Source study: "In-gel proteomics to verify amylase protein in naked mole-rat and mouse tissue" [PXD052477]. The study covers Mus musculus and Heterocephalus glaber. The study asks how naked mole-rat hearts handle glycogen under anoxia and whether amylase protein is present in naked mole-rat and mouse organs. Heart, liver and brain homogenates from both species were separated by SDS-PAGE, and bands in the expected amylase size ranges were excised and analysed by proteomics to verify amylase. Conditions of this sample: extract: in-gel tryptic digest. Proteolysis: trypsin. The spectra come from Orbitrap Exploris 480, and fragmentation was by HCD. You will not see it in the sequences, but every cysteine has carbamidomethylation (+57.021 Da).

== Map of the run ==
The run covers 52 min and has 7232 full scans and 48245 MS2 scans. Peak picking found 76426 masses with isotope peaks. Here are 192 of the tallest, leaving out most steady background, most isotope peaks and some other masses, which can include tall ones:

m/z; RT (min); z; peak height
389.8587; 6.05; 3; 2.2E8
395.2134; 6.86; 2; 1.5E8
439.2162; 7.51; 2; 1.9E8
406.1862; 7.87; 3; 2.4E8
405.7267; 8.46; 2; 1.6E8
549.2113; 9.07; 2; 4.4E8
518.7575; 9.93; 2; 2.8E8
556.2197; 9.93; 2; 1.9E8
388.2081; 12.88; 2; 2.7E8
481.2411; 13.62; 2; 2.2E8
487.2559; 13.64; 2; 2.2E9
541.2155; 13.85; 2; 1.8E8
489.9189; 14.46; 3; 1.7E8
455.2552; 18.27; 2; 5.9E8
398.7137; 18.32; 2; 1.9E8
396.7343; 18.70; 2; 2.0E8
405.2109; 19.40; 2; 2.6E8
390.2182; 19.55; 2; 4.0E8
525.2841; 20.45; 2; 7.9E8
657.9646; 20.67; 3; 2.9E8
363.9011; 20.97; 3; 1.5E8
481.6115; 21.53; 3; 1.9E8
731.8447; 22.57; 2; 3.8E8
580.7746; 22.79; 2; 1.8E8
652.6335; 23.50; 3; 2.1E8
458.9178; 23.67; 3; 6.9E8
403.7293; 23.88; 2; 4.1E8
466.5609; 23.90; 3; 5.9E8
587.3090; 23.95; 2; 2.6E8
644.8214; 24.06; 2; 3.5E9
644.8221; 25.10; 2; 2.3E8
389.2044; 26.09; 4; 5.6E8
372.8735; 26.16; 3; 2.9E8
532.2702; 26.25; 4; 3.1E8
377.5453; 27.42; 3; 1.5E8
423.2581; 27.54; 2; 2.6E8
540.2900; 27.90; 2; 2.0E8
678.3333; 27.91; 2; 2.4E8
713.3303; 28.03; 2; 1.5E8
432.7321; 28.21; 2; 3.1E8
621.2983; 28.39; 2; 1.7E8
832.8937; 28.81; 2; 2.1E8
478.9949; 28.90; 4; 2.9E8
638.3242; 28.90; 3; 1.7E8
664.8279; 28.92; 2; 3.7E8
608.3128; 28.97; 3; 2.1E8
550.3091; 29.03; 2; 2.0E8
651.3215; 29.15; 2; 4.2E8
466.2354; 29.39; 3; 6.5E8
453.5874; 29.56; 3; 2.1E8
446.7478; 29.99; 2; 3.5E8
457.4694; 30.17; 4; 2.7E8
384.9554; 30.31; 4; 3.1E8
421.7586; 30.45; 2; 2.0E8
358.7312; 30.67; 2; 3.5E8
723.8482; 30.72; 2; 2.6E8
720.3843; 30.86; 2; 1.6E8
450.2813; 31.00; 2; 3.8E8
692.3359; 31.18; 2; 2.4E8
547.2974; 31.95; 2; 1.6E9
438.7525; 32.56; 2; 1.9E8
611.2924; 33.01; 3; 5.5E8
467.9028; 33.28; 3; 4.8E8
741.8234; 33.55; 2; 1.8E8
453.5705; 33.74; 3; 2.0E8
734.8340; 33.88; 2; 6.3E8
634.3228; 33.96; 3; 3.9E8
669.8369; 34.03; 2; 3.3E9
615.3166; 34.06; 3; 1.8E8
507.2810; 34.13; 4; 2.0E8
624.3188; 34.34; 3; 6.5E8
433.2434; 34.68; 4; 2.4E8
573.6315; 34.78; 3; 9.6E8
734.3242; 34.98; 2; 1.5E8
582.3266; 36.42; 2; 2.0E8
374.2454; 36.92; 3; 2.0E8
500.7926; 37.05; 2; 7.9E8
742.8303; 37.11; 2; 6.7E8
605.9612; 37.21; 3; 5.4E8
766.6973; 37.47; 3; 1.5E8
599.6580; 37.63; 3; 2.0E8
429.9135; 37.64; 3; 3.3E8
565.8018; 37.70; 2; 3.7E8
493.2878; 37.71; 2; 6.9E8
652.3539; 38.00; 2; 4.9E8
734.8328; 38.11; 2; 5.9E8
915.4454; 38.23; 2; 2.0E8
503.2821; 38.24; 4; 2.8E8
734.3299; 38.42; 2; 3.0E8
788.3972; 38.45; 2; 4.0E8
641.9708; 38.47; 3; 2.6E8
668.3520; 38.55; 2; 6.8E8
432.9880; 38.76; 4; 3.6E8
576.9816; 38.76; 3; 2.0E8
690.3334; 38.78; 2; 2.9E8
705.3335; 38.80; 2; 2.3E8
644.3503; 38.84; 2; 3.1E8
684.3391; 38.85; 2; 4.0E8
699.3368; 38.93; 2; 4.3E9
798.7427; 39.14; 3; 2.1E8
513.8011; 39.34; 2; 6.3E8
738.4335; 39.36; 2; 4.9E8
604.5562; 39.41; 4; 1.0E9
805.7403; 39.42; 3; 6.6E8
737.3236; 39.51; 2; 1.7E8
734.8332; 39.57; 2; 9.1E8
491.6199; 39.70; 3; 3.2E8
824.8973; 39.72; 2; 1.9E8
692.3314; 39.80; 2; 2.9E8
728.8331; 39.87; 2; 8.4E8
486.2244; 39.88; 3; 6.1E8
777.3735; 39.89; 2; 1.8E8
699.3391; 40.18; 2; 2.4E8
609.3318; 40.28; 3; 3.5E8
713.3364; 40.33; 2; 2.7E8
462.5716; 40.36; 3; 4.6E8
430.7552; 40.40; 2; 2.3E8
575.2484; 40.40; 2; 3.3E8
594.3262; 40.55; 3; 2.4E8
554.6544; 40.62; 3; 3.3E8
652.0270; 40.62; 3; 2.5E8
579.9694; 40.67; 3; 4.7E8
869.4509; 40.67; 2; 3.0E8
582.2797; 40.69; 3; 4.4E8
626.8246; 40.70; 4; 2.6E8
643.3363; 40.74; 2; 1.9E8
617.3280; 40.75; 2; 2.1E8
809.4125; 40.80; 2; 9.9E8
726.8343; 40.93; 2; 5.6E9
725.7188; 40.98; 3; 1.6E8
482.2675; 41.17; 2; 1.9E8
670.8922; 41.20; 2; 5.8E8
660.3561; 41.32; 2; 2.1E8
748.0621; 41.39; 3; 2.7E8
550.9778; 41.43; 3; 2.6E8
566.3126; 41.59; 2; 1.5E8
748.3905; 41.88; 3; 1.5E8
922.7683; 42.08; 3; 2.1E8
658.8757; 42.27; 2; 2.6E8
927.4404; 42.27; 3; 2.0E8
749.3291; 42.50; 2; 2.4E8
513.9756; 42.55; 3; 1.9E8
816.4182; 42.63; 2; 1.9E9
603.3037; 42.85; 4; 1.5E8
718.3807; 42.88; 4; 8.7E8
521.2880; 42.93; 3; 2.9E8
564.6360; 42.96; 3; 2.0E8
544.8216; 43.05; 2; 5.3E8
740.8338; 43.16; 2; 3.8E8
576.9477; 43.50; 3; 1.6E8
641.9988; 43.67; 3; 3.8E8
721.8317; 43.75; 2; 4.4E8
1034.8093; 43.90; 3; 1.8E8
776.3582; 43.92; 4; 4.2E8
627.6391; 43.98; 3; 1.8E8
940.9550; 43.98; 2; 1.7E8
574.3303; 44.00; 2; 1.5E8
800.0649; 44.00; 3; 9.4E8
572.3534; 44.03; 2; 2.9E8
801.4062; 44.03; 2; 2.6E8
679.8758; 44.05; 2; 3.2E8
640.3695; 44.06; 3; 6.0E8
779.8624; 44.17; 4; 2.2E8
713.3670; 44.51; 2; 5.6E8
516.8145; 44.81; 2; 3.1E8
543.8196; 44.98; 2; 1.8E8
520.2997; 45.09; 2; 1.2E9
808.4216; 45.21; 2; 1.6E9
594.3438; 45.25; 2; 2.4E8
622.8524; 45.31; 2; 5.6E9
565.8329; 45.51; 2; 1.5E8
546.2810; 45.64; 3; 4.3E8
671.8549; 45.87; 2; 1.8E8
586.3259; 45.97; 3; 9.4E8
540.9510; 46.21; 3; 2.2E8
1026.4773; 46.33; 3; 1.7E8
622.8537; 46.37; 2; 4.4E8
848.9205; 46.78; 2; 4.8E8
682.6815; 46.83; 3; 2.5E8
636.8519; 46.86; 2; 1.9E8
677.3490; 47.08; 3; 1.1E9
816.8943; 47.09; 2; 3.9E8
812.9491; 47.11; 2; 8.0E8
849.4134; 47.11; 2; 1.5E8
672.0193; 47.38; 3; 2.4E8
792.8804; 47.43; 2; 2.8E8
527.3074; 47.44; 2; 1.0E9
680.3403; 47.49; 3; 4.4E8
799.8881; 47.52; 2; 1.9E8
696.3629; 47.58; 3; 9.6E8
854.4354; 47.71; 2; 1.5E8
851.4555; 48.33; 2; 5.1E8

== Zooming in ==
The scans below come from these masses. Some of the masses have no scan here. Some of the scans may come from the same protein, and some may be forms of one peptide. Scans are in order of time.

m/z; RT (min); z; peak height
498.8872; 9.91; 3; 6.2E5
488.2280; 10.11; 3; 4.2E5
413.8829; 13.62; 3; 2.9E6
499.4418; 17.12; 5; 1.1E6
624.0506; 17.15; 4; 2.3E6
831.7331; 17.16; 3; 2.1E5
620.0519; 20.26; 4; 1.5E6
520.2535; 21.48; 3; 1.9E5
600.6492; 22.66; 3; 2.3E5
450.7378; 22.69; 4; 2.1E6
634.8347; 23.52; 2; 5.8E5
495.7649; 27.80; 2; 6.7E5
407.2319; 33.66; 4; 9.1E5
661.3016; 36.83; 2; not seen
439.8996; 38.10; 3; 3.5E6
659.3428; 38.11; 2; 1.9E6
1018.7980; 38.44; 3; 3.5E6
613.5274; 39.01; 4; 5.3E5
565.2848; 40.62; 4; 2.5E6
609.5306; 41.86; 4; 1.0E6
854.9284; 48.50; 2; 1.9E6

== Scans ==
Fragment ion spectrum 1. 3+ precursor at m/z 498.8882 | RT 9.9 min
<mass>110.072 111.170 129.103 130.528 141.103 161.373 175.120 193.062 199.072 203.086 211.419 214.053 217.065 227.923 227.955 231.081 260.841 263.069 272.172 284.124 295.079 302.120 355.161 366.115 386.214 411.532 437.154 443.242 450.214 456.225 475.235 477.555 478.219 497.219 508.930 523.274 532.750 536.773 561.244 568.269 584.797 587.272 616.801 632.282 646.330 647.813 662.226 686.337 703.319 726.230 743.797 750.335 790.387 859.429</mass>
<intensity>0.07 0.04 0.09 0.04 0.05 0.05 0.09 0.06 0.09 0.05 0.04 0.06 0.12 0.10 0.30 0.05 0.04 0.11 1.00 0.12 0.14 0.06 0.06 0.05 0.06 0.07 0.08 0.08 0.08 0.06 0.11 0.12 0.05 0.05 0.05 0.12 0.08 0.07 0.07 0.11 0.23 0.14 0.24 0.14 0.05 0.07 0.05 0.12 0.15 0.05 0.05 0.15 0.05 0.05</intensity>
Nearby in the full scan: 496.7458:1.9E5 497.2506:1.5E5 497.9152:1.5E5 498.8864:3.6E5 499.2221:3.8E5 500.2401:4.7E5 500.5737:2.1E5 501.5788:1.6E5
Top hit: M(ox)DPADAKYHM(ox)QR (prob. 99%)
Source protein: Hsp90 co-chaperone Cdc37 (Cdc37, A0AAX6RTZ0, Heterocephalus glaber)
Peak identities: 110.072 is H immonium, 175.120 is y1, 199.072 is b2-64, 263.069 is b2, 284.124 is internal DPA, 355.161 is internal PADA, 386.214 is y3-64, 411.532 is y10^3, 450.214 is y3, 475.235 is y7^2, 477.555 is parent-64^3, 523.274 is y4-64, 532.750 is y8^2, 568.269 is y9^2, 584.797 is y10-64^2, 587.272 is y4, 616.801 is y10^2, 686.337 is y5-64, 750.335 is y5

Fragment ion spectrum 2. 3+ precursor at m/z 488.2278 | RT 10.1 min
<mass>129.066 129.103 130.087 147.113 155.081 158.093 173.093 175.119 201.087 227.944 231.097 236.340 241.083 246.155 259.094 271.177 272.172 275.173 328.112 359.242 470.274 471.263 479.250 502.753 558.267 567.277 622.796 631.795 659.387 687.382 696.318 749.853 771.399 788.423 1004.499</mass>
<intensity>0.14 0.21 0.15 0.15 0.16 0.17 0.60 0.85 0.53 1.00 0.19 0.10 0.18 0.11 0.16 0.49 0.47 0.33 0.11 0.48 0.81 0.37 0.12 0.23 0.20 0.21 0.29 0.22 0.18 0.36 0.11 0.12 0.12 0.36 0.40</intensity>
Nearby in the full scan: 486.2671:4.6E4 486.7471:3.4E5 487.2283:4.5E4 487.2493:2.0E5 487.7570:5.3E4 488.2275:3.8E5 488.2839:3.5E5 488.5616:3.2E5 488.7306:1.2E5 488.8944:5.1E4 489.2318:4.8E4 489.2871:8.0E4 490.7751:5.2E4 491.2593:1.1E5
Top hit: AEEESEEVREQK (prob. 99%)
Source protein: Hsp90 co-chaperone Cdc37 (Cdc37, A0AAX6RTZ0, Heterocephalus glaber)
Peak identities: 129.103 is y1-18, 130.087 is y1-17, 147.113 is y1, 173.093 is a2, 201.087 is b2, 275.173 is y2, 502.753 is y8^2, 558.267 is y9-18^2, 567.277 is y9^2, 622.796 is y10-18^2, 631.795 is y10^2, 659.387 is y5, 696.318 is y11^2, 771.399 is y6-17, 788.423 is y6, 1004.499 is y8

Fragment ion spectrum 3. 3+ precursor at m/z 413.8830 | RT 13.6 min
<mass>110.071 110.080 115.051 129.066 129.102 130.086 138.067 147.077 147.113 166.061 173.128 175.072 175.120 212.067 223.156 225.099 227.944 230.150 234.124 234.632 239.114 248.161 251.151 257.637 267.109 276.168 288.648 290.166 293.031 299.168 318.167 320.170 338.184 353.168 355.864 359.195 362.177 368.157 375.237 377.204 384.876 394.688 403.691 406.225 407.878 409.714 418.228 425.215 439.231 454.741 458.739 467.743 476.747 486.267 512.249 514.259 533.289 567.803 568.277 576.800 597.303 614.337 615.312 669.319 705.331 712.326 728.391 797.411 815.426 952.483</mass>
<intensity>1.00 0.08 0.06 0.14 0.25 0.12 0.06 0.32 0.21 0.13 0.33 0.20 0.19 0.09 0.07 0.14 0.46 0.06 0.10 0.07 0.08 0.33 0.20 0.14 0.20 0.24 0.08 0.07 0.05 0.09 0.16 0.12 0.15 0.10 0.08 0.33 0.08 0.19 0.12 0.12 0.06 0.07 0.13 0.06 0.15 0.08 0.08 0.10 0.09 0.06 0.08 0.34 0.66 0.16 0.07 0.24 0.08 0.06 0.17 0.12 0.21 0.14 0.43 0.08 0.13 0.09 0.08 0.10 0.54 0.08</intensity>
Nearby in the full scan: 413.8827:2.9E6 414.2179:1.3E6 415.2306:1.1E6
Top hit: SSLHSLTHETK (prob. 99%)
Source protein: Centrosomal protein 43 (Fgfr1op, A0AAX6R8N3, Heterocephalus glaber)
Peak identities: 110.071 is H immonium, 129.102 is y1-18, 130.086 is y1-17, 147.077 is a2, 147.113 is y1, 175.072 is b2, 223.156 is internal LH-28, 225.099 is internal HS, 230.150 is y2-18, 239.114 is internal TH, 248.161 is y2, 251.151 is internal LH, 257.637 is y4^2, 267.109 is internal HE, 318.167 is y8^3, 320.170 is internal SLH-18, 338.184 is internal SLH, 355.864 is y9^3, 359.195 is y3-18, 368.157 is internal THE, 377.204 is y3, 384.876 is y10^3, 407.878 is parent-18^3, 425.215 is b4, 439.231 is internal HSLT, 467.743 is y8-18^2, 476.747 is y8^2, 512.249 is b5, 514.259 is y4, 533.289 is y9^2, 567.803 is y10-18^2, 576.800 is y10^2, 597.303 is y5-18, 615.312 is y5, 728.391 is y6, 797.411 is y7-18, 815.426 is y7, 952.483 is y8

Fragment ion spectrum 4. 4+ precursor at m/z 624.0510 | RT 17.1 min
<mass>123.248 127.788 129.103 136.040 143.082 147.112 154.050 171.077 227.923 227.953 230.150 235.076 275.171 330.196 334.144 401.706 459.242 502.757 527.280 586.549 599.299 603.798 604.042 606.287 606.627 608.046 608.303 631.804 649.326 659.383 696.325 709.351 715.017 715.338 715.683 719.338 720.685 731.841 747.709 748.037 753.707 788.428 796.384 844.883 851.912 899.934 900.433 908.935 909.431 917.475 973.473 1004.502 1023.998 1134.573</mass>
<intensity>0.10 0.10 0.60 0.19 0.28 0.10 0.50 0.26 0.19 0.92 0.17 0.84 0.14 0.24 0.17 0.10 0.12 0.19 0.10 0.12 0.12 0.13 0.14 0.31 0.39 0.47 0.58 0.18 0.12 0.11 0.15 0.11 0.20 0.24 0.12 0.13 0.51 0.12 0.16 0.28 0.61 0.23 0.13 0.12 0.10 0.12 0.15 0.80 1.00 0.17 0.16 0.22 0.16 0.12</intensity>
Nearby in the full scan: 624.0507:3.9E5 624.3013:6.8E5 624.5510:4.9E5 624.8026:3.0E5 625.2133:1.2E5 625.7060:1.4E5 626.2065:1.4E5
Against scan 2, the neutral mass is about 1030.51 Da heavier. Recurring here: that scan's y1, y2, y5, y6, y8, y8^2, y10^2 and y11^2.
Top hit: SM(ox)VNTKPEKAEEESEEVREQK (prob. 99%)
Source protein: Hsp90 co-chaperone Cdc37 (Cdc37, A0AAX6RTZ0, Heterocephalus glaber)
Peak identities: 129.103 is y1-18, 147.112 is y1, 171.077 is b2-64, 235.076 is b2, 275.171 is y2, 330.196 is y5^2, 334.144 is b3, 459.242 is y7^2, 502.757 is y8^2, 606.287 is y15^3, 606.627 is y15^3+i, 631.804 is y10^2, 659.383 is y5, 696.325 is y11^2, 720.685 is y18^3, 731.841 is y12^2, 753.707 is y19^3, 788.428 is y6, 844.883 is b15-17^2, 899.934 is y15-18^2, 900.433 is y7-17, 908.935 is y15^2, 909.431 is y15^2+i, 917.475 is y7, 1004.502 is y8

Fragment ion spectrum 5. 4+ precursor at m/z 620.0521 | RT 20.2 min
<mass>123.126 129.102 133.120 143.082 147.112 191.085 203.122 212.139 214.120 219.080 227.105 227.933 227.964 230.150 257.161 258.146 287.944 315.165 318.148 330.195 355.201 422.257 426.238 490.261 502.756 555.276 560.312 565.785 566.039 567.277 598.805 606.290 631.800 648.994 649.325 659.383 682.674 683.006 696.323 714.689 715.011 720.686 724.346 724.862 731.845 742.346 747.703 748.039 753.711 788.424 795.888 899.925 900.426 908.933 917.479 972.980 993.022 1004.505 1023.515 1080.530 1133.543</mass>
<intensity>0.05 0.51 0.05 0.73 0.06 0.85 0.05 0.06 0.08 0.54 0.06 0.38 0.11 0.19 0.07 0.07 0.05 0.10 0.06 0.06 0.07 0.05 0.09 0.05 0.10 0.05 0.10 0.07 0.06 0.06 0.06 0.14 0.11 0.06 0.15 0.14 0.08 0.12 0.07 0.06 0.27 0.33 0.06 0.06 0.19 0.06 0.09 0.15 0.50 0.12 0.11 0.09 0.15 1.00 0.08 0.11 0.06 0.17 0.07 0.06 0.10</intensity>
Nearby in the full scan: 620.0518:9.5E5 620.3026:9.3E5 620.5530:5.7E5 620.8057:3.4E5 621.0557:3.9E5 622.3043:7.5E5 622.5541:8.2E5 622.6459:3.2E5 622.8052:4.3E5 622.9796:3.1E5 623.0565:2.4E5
Compared with scan 4, the neutral mass is about 16.00 Da lighter. Recurring here: that scan's y8^2, y10^2, y11^2, y12^2, y15^2, y15^3, y18^3 and y19^3. Moved by the same mass: scan 4's b2 to 219.080, b3 to 318.148.
Top hit: SMVNTKPEKAEEESEEVREQK (prob. 99%)
Source protein: Hsp90 co-chaperone Cdc37 (Cdc37, A0AAX6RTZ0, Heterocephalus glaber)
Peak identities: 129.102 is y1-18, 147.112 is y1, 191.085 is a2, 212.139 is internal TK-18, 214.120 is internal VN, 219.080 is b2, 227.105 is internal PE, 230.150 is internal TK, 257.161 is y2-18, 258.146 is y2-17, 315.165 is internal VNT, 318.148 is b3, 330.195 is y5^2, 355.201 is internal KPE, 426.238 is internal PEKA, 502.756 is y8^2, 555.276 is internal PEKAE, 560.312 is y4, 567.277 is y9^2, 606.290 is y15^3, 631.800 is y10^2, 648.994 is y16^3, 659.383 is y5, 682.674 is y17^3, 683.006 is y17^3+i, 696.323 is y11^2, 720.686 is y18^3, 731.845 is y12^2, 753.711 is y19^3, 788.424 is y6, 795.888 is y13^2, 899.925 is y15-18^2, 900.426 is y15-18^2+i, 908.933 is y15^2, 917.479 is y7, 972.980 is y16^2, 1004.505 is y8, 1023.515 is y17^2, 1080.530 is y18^2, 1133.543 is y9

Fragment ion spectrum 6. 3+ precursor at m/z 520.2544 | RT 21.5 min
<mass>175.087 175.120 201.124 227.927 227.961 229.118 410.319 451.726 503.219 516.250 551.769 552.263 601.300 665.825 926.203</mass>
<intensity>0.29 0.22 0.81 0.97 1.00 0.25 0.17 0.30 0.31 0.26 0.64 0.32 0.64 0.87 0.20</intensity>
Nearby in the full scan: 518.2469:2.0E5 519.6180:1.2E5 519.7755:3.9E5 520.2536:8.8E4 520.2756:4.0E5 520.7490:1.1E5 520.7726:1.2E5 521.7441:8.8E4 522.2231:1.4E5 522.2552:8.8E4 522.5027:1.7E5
Top hit: DLEVAEGGQAERER (prob. 90%)
Source protein: Hsp90 co-chaperone Cdc37 (Cdc37, A0AAX6RTZ0, Heterocephalus glaber)
Peak identities: 175.120 is y1, 201.124 is a2, 229.118 is b2, 451.726 is y8^2, 516.250 is y9^2, 551.769 is y10^2, 601.300 is y11^2, 665.825 is y12^2

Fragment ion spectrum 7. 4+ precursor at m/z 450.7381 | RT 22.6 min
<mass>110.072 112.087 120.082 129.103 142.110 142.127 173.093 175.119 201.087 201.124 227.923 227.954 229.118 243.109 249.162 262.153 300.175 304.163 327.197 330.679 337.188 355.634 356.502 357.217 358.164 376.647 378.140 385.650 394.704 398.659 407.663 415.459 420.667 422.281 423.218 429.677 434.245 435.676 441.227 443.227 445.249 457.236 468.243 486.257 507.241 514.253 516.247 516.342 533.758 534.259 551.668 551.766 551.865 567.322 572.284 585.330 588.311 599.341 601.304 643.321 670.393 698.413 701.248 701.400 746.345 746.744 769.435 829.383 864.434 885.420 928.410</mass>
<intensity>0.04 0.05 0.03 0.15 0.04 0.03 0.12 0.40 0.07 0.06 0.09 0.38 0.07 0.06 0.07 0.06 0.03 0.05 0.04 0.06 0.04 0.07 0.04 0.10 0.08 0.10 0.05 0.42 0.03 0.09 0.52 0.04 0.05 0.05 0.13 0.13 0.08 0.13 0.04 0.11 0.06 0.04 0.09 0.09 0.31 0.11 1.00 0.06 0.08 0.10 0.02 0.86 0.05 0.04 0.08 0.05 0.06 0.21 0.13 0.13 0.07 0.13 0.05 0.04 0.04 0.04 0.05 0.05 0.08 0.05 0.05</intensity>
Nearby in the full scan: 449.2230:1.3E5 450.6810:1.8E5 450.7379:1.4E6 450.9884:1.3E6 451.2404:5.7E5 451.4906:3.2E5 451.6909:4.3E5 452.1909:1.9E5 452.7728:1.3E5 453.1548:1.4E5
Relative to scan 6, the neutral mass is about 241.18 Da heavier. The peaks in common include that scan's y1, y9^2, y10^2 and y11^2.
Top hit: LKDLEVAEGGQAERER (prob. 98%)
Source protein: Hsp90 co-chaperone Cdc37 (Cdc37, A0AAX6RTZ0, Heterocephalus glaber)
Peak identities: 112.087 is R-17 immonium, 173.093 is internal AE-28, 175.119 is y1, 201.087 is internal AE, 201.124 is internal DL-28, 229.118 is internal DL, 243.109 is internal GGQ, 300.175 is b5^2, 304.163 is y2, 330.679 is y5^2, 357.217 is b3, 358.164 is internal DLE, 394.704 is y6^2, 423.218 is y7^2, 441.227 is b8-17^2, 486.257 is internal KDLE, 507.241 is y9-18^2, 516.247 is y9^2, 551.766 is y10^2, 572.284 is y4-17, 599.341 is b5, 601.304 is y11^2, 643.321 is y5-17, 698.413 is b6, 769.435 is b7, 885.420 is y8-17

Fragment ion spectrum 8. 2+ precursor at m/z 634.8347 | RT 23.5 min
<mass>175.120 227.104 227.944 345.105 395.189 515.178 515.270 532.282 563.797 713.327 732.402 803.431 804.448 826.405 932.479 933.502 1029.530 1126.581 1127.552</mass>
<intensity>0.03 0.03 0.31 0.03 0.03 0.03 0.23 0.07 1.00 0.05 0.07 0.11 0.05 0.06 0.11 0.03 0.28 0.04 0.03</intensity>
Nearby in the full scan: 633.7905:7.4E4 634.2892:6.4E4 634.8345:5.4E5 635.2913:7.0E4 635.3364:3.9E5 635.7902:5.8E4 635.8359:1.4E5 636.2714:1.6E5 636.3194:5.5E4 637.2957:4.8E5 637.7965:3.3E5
Top hit: AAPPEASLTQQR (prob. 99%)
Source protein: HCLS1-binding protein 3 (Hs1bp3, A0AAX6NXK1, Heterocephalus glaber)
Peak identities: 175.120 is y1, 227.104 is internal PE, 395.189 is internal APPE, 515.270 is y9^2, 532.282 is y4, 563.797 is y10^2, 732.402 is y6, 803.431 is y7, 932.479 is y8, 1029.530 is y9, 1126.581 is y10

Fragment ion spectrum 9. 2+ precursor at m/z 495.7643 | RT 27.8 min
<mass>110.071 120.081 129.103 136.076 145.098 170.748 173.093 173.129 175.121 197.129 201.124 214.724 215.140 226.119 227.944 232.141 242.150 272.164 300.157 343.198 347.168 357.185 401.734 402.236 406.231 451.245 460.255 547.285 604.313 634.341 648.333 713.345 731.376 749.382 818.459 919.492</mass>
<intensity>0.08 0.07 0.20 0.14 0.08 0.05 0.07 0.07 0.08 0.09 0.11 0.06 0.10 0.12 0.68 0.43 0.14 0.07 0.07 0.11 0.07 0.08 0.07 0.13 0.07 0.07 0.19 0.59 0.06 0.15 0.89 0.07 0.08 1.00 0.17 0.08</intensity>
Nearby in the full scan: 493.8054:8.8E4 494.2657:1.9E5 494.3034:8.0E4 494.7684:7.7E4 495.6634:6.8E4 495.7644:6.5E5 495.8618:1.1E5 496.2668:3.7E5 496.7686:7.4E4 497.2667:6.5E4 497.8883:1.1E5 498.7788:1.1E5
Top hit: AGLTTSLDGR (prob. 99%)
Source protein: HCLS1-binding protein 3 (Hs1bp3, A0AAX6NXK1, Heterocephalus glaber)
Peak identities: 173.129 is internal SL-28, 175.121 is y1, 197.129 is internal LT-18, 201.124 is internal SL, 215.140 is internal LT, 232.141 is y2, 242.150 is b3, 272.164 is internal GLT, 343.198 is b4, 347.168 is y3, 451.245 is y9-18^2, 460.255 is y4, 547.285 is y5, 648.333 is y6, 731.376 is y7-18, 749.382 is y7, 919.492 is y9

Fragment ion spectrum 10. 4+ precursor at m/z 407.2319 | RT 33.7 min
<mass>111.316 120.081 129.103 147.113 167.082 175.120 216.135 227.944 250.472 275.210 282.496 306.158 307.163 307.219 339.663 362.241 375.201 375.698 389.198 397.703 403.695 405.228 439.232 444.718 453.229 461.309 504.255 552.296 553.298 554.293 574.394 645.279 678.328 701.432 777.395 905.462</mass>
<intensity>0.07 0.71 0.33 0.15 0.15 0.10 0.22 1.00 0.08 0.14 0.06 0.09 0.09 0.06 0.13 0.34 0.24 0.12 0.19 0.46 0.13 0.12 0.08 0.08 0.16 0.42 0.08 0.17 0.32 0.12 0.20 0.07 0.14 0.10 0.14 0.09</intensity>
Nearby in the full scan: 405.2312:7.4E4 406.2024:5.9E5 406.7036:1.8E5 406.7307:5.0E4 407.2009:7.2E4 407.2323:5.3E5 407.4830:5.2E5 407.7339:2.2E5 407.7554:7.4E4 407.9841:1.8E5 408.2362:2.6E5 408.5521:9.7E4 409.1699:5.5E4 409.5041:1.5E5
Top hit: HKPEDAVQFLVSKK (prob. 99%)
Source protein: HCLS1-binding protein 3 (Hs1bp3, A0AAX6NXK1, Heterocephalus glaber)
Peak identities: 120.081 is F immonium, 129.103 is y1-18, 147.113 is y1, 216.135 is internal SK, 275.210 is y2, 339.663 is b6^2, 362.241 is y3, 375.201 is internal VQF, 389.198 is b7^2, 444.718 is b8-17^2, 453.229 is b8^2, 461.309 is y4, 574.394 is y5, 678.328 is b6, 777.395 is b7, 905.462 is b8

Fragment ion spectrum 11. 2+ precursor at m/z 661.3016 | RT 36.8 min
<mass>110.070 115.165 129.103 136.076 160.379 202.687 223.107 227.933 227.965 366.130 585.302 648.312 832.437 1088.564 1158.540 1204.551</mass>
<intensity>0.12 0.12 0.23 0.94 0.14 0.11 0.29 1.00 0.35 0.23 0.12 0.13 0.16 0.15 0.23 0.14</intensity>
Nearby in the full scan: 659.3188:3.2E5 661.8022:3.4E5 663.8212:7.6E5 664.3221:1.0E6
Top hit: YSDIEEFYQK (prob. 90%)
Source protein: HCLS1-binding protein 3 (Hs1bp3, A0AAX6NXK1, Heterocephalus glaber)
Peak identities: 129.103 is y1-18, 136.076 is Y immonium, 223.107 is a2, 366.130 is b3, 585.302 is y4, 1158.540 is y9

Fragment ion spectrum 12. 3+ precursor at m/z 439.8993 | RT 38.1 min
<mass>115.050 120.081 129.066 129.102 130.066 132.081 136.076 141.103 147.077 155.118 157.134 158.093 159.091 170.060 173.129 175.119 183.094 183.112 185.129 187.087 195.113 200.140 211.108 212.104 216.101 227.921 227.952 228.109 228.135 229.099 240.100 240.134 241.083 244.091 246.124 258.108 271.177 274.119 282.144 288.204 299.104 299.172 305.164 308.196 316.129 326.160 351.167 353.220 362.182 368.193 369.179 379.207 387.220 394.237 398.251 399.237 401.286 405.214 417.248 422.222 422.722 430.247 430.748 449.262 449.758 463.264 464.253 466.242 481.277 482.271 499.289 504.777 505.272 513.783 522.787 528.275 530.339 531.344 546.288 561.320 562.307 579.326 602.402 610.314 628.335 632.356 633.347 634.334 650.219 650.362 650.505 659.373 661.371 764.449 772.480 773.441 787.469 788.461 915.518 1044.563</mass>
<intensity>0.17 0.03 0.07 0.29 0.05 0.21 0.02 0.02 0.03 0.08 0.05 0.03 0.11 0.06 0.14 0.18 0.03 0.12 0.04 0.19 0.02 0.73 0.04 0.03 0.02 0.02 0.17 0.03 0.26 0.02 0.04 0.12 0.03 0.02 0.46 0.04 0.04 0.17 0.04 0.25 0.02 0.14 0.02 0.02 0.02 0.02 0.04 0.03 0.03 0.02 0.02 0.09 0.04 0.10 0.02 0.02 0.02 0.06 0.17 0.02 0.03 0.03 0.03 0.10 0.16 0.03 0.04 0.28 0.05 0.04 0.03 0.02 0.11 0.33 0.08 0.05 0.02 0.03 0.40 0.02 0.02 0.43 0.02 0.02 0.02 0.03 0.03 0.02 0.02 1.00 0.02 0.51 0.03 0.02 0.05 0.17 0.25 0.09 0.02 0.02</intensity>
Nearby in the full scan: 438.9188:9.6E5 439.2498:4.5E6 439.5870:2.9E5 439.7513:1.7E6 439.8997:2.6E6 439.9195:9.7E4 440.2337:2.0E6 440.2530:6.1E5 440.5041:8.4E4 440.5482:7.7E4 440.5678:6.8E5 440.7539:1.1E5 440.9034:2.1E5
Top hit: SWEQKLEEIR (prob. 99%)
Source protein: Hsp90 co-chaperone Cdc37 (Cdc37, A0AAX6RTZ0, Heterocephalus glaber)
Peak identities: 158.093 is y1-17, 159.091 is W immonium, 175.119 is y1, 246.124 is a2, 271.177 is y2-17, 274.119 is b2, 288.204 is y2, 394.237 is y6^2, 399.237 is y3-18, 417.248 is y3, 449.262 is y7-18^2, 449.758 is y7-17^2, 513.783 is y8-18^2, 522.787 is y8^2, 528.275 is y4-18, 546.288 is y4, 659.373 is y5, 787.469 is y6, 915.518 is y7, 1044.563 is y8
Probable second peptide in the scan: NLALSGFR (2+, m/z 439.25): 228.135 is b2, 299.172 is b3, 379.207 is y3, 466.242 is y4, 499.289 is b5, 579.326 is y5, 650.362 is y6

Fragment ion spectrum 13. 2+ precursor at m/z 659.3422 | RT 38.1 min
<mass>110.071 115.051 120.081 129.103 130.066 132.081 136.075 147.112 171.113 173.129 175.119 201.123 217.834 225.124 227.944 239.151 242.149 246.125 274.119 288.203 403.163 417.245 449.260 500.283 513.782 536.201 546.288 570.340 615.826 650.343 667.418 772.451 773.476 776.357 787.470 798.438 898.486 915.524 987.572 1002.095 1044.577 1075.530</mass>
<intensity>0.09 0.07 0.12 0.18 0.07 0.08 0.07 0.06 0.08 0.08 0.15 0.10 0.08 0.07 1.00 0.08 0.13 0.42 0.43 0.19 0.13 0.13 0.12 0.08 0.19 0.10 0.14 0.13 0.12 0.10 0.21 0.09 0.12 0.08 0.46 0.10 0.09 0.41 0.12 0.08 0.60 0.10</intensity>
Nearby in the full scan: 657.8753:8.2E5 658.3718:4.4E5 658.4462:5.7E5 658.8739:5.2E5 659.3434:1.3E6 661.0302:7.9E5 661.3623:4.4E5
The same neutral mass as scan 12, at another charge and at about the same time. The peaks in common include scan 12's b2, y1, y2, y3, y4, y6, y7 and y8.
Top hit: SWEQKLEEIR (prob. 99%)
Source protein: Hsp90 co-chaperone Cdc37 (Cdc37, A0AAX6RTZ0, Heterocephalus glaber)
Peak identities: 175.119 is y1, 246.125 is a2, 274.119 is b2, 288.203 is y2, 403.163 is b3, 417.245 is y3, 449.260 is y7-18^2, 513.782 is y8-18^2, 546.288 is y4, 615.826 is y9^2, 650.343 is parent-18^2, 787.470 is y6, 898.486 is y7-17, 915.524 is y7, 1044.577 is y8

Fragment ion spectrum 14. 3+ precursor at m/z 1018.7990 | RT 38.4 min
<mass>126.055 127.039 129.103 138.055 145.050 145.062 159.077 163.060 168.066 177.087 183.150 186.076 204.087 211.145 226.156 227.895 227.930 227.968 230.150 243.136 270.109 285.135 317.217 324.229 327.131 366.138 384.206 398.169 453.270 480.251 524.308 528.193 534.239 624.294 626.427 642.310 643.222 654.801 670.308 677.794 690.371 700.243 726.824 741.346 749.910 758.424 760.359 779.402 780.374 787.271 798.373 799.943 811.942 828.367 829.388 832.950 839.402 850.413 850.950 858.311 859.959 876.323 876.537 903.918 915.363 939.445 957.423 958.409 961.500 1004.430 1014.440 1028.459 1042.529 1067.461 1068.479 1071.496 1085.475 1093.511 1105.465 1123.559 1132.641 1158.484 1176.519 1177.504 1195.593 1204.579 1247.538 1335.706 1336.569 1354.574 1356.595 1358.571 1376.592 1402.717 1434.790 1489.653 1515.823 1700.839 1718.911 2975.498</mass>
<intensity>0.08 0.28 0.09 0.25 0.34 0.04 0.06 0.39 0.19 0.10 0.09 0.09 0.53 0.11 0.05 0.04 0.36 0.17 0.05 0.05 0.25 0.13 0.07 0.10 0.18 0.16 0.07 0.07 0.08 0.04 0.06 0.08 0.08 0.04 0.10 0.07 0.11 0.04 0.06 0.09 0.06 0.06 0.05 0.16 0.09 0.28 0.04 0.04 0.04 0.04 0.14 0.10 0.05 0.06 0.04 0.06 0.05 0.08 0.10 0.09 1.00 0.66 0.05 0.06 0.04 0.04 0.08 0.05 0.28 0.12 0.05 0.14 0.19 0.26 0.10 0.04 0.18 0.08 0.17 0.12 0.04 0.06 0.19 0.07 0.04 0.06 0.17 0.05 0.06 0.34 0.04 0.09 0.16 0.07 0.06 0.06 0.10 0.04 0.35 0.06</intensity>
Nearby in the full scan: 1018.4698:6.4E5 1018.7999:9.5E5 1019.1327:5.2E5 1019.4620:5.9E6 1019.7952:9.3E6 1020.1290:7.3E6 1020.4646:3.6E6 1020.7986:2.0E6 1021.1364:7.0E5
Top hit: ASEPKEGEEAGPGDPLLEAATKPGDEEDGSA selected as M+1 (prob. 99%)
Source protein: Hsp90 co-chaperone Cdc37 (Cdc37, A0AAX6RTZ0, Heterocephalus glaber)
Peak identities: 159.077 is b2, 177.087 is y2, 270.109 is b3-18, 324.229 is internal PLL, 327.131 is internal GPGD, 453.270 is internal PLLE, 524.308 is internal PLLEA, 528.193 is internal PGDEE, 534.239 is b11-18^2, 624.294 is b6-18, 642.310 is b6, 643.222 is internal PGDEED, 670.308 is internal PKEGEE, 677.794 is b14^2, 828.367 is b8, 839.402 is b17^2, 850.413 is y17^2, 858.311 is y9-18, 876.323 is y9, 903.918 is b18^2, 939.445 is b19^2, 957.423 is b9, 1004.430 is y10, 1028.459 is b10, 1067.461 is b11-18, 1085.475 is b11, 1105.465 is y11, 1158.484 is y12-18, 1176.519 is y12, 1247.538 is y13, 1336.569 is b14-18, 1354.574 is b14, 1358.571 is y14-18, 1376.592 is y14, 1489.653 is y15

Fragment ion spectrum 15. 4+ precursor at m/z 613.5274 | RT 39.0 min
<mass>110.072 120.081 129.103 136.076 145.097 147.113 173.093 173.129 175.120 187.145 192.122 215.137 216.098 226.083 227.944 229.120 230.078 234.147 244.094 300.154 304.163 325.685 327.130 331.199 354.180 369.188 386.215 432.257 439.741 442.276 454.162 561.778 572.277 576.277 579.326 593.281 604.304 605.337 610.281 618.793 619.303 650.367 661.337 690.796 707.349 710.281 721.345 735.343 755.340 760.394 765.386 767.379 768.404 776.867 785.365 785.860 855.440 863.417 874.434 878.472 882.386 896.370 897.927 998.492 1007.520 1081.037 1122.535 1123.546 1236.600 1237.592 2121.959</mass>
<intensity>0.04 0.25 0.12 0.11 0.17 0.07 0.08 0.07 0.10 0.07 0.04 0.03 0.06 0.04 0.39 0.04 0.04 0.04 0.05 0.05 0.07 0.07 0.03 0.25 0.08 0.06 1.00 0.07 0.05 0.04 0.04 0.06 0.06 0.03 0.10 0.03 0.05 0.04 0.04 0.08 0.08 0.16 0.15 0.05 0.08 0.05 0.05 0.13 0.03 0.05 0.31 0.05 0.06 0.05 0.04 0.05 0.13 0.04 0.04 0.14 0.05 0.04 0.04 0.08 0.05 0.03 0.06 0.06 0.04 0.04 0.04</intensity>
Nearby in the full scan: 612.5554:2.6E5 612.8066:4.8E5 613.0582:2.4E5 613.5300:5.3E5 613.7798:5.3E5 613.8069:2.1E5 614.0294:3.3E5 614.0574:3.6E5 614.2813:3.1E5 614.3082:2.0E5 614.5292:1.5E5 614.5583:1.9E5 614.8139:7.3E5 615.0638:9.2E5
Top hit: TADRQYM(ox)EGFNDELDAFKER (prob. 99%)
Source protein: Hsp90 co-chaperone Cdc37 (Cdc37, A0AAX6RTZ0, Heterocephalus glaber)
Peak identities: 120.081 is F immonium, 136.076 is Y immonium, 145.097 is a2, 173.093 is b2, 175.120 is y1, 300.154 is internal LDA, 304.163 is y2, 325.685 is y5^2, 432.257 is y3, 439.741 is y7^2, 561.778 is y9^2, 572.277 is b5, 579.326 is y4, 610.281 is y10-17^2, 618.793 is y10^2, 650.367 is y5, 707.349 is a6, 735.343 is b6, 765.386 is y6, 785.365 is y13^2, 785.860 is y13^2+i, 878.472 is y7, 882.386 is b7, 1007.520 is y8, 1122.535 is y9, 1123.546 is y9+i, 1236.600 is y10

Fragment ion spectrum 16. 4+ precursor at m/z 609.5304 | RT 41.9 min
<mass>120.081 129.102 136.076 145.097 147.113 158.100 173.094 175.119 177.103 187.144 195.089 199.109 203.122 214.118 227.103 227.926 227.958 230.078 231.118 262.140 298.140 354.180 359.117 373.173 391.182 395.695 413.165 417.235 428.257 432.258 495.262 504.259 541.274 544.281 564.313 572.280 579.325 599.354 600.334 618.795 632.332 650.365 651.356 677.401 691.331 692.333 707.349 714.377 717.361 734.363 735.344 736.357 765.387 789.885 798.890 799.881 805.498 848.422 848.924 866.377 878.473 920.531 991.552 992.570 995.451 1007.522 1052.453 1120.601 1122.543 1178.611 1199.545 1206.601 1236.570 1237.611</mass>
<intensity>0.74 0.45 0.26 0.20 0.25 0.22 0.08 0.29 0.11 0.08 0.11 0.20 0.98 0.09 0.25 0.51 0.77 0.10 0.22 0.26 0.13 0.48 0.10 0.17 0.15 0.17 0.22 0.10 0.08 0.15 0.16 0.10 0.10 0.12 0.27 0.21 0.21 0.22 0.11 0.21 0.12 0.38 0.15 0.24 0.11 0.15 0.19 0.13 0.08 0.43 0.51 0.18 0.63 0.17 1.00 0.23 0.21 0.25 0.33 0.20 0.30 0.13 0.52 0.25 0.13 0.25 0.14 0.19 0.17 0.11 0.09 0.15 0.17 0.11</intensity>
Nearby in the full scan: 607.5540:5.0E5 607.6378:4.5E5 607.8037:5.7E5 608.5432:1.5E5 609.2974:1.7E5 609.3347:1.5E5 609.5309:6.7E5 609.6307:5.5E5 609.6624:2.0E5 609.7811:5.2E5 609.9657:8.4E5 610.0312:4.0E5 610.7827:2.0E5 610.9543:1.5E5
Compared with scan 15, this peptide measures about 15.99 Da lighter. Recurring here: that scan's y3, y4, y5, y6, y7, y8, y9 and y10^2.
Top hit: TADRQYMEGFNDELDAFKER (prob. 99%)
Source protein: Hsp90 co-chaperone Cdc37 (Cdc37, A0AAX6RTZ0, Heterocephalus glaber)
Peak identities: 120.081 is F immonium, 136.076 is Y immonium, 145.097 is a2, 173.094 is b2, 175.119 is y1, 359.117 is internal NDE, 432.258 is y3, 495.262 is y8-18^2, 504.259 is y8^2, 544.281 is a5, 572.280 is b5, 579.325 is y4, 618.795 is y10^2, 650.365 is y5, 692.333 is y11^2, 707.349 is a6, 735.344 is b6, 765.387 is y6, 866.377 is b7, 878.473 is y7, 1007.522 is y8, 1052.453 is b9, 1122.543 is y9, 1236.570 is y10

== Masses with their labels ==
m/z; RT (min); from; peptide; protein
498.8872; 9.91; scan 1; M(ox)DPADAKYHM(ox)QR; Cdc37
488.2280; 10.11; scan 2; AEEESEEVREQK; Cdc37
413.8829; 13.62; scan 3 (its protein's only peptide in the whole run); SSLHSLTHETK; Fgfr1op (rests on one peptide)
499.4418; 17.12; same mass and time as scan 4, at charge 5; SM(ox)VNTKPEKAEEESEEVREQK; Cdc37
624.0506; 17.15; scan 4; SM(ox)VNTKPEKAEEESEEVREQK; Cdc37
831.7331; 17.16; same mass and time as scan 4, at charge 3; SM(ox)VNTKPEKAEEESEEVREQK; Cdc37
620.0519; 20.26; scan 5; SMVNTKPEKAEEESEEVREQK; Cdc37
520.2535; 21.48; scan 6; DLEVAEGGQAERER; Cdc37
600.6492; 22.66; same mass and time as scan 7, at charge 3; LKDLEVAEGGQAERER; Cdc37
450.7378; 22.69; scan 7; LKDLEVAEGGQAERER; Cdc37
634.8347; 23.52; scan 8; AAPPEASLTQQR; Hs1bp3
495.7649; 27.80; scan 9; AGLTTSLDGR; Hs1bp3
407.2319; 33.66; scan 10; HKPEDAVQFLVSKK; Hs1bp3
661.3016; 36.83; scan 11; YSDIEEFYQK; Hs1bp3
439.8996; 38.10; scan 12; SWEQKLEEIR; Cdc37
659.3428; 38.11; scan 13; SWEQKLEEIR; Cdc37
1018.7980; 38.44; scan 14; ASEPKEGEEAGPGDPLLEAATKPGDEEDGSA selected as M+1; Cdc37
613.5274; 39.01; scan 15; TADRQYM(ox)EGFNDELDAFKER; Cdc37
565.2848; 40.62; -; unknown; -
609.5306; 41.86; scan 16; TADRQYMEGFNDELDAFKER; Cdc37
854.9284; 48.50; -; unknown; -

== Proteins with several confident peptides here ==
- Scans 1, 2, 4, 5, 6, 7, 12, 13, 14, 15 and 16: 8 peptides of Hsp90 co-chaperone Cdc37 (Cdc37, A0AAX6RTZ0, Heterocephalus glaber). These scans cover residues 68-83, 97-106, 177-197, 293-312, 374-385 and 398-428 of its 428 residues.
- Scans 8, 9, 10 and 11: 4 peptides of HCLS1-binding protein 3 (Hs1bp3, A0AAX6NXK1, Heterocephalus glaber). These scans cover residues 57-80, 322-331 and 378-389 of its 420 residues.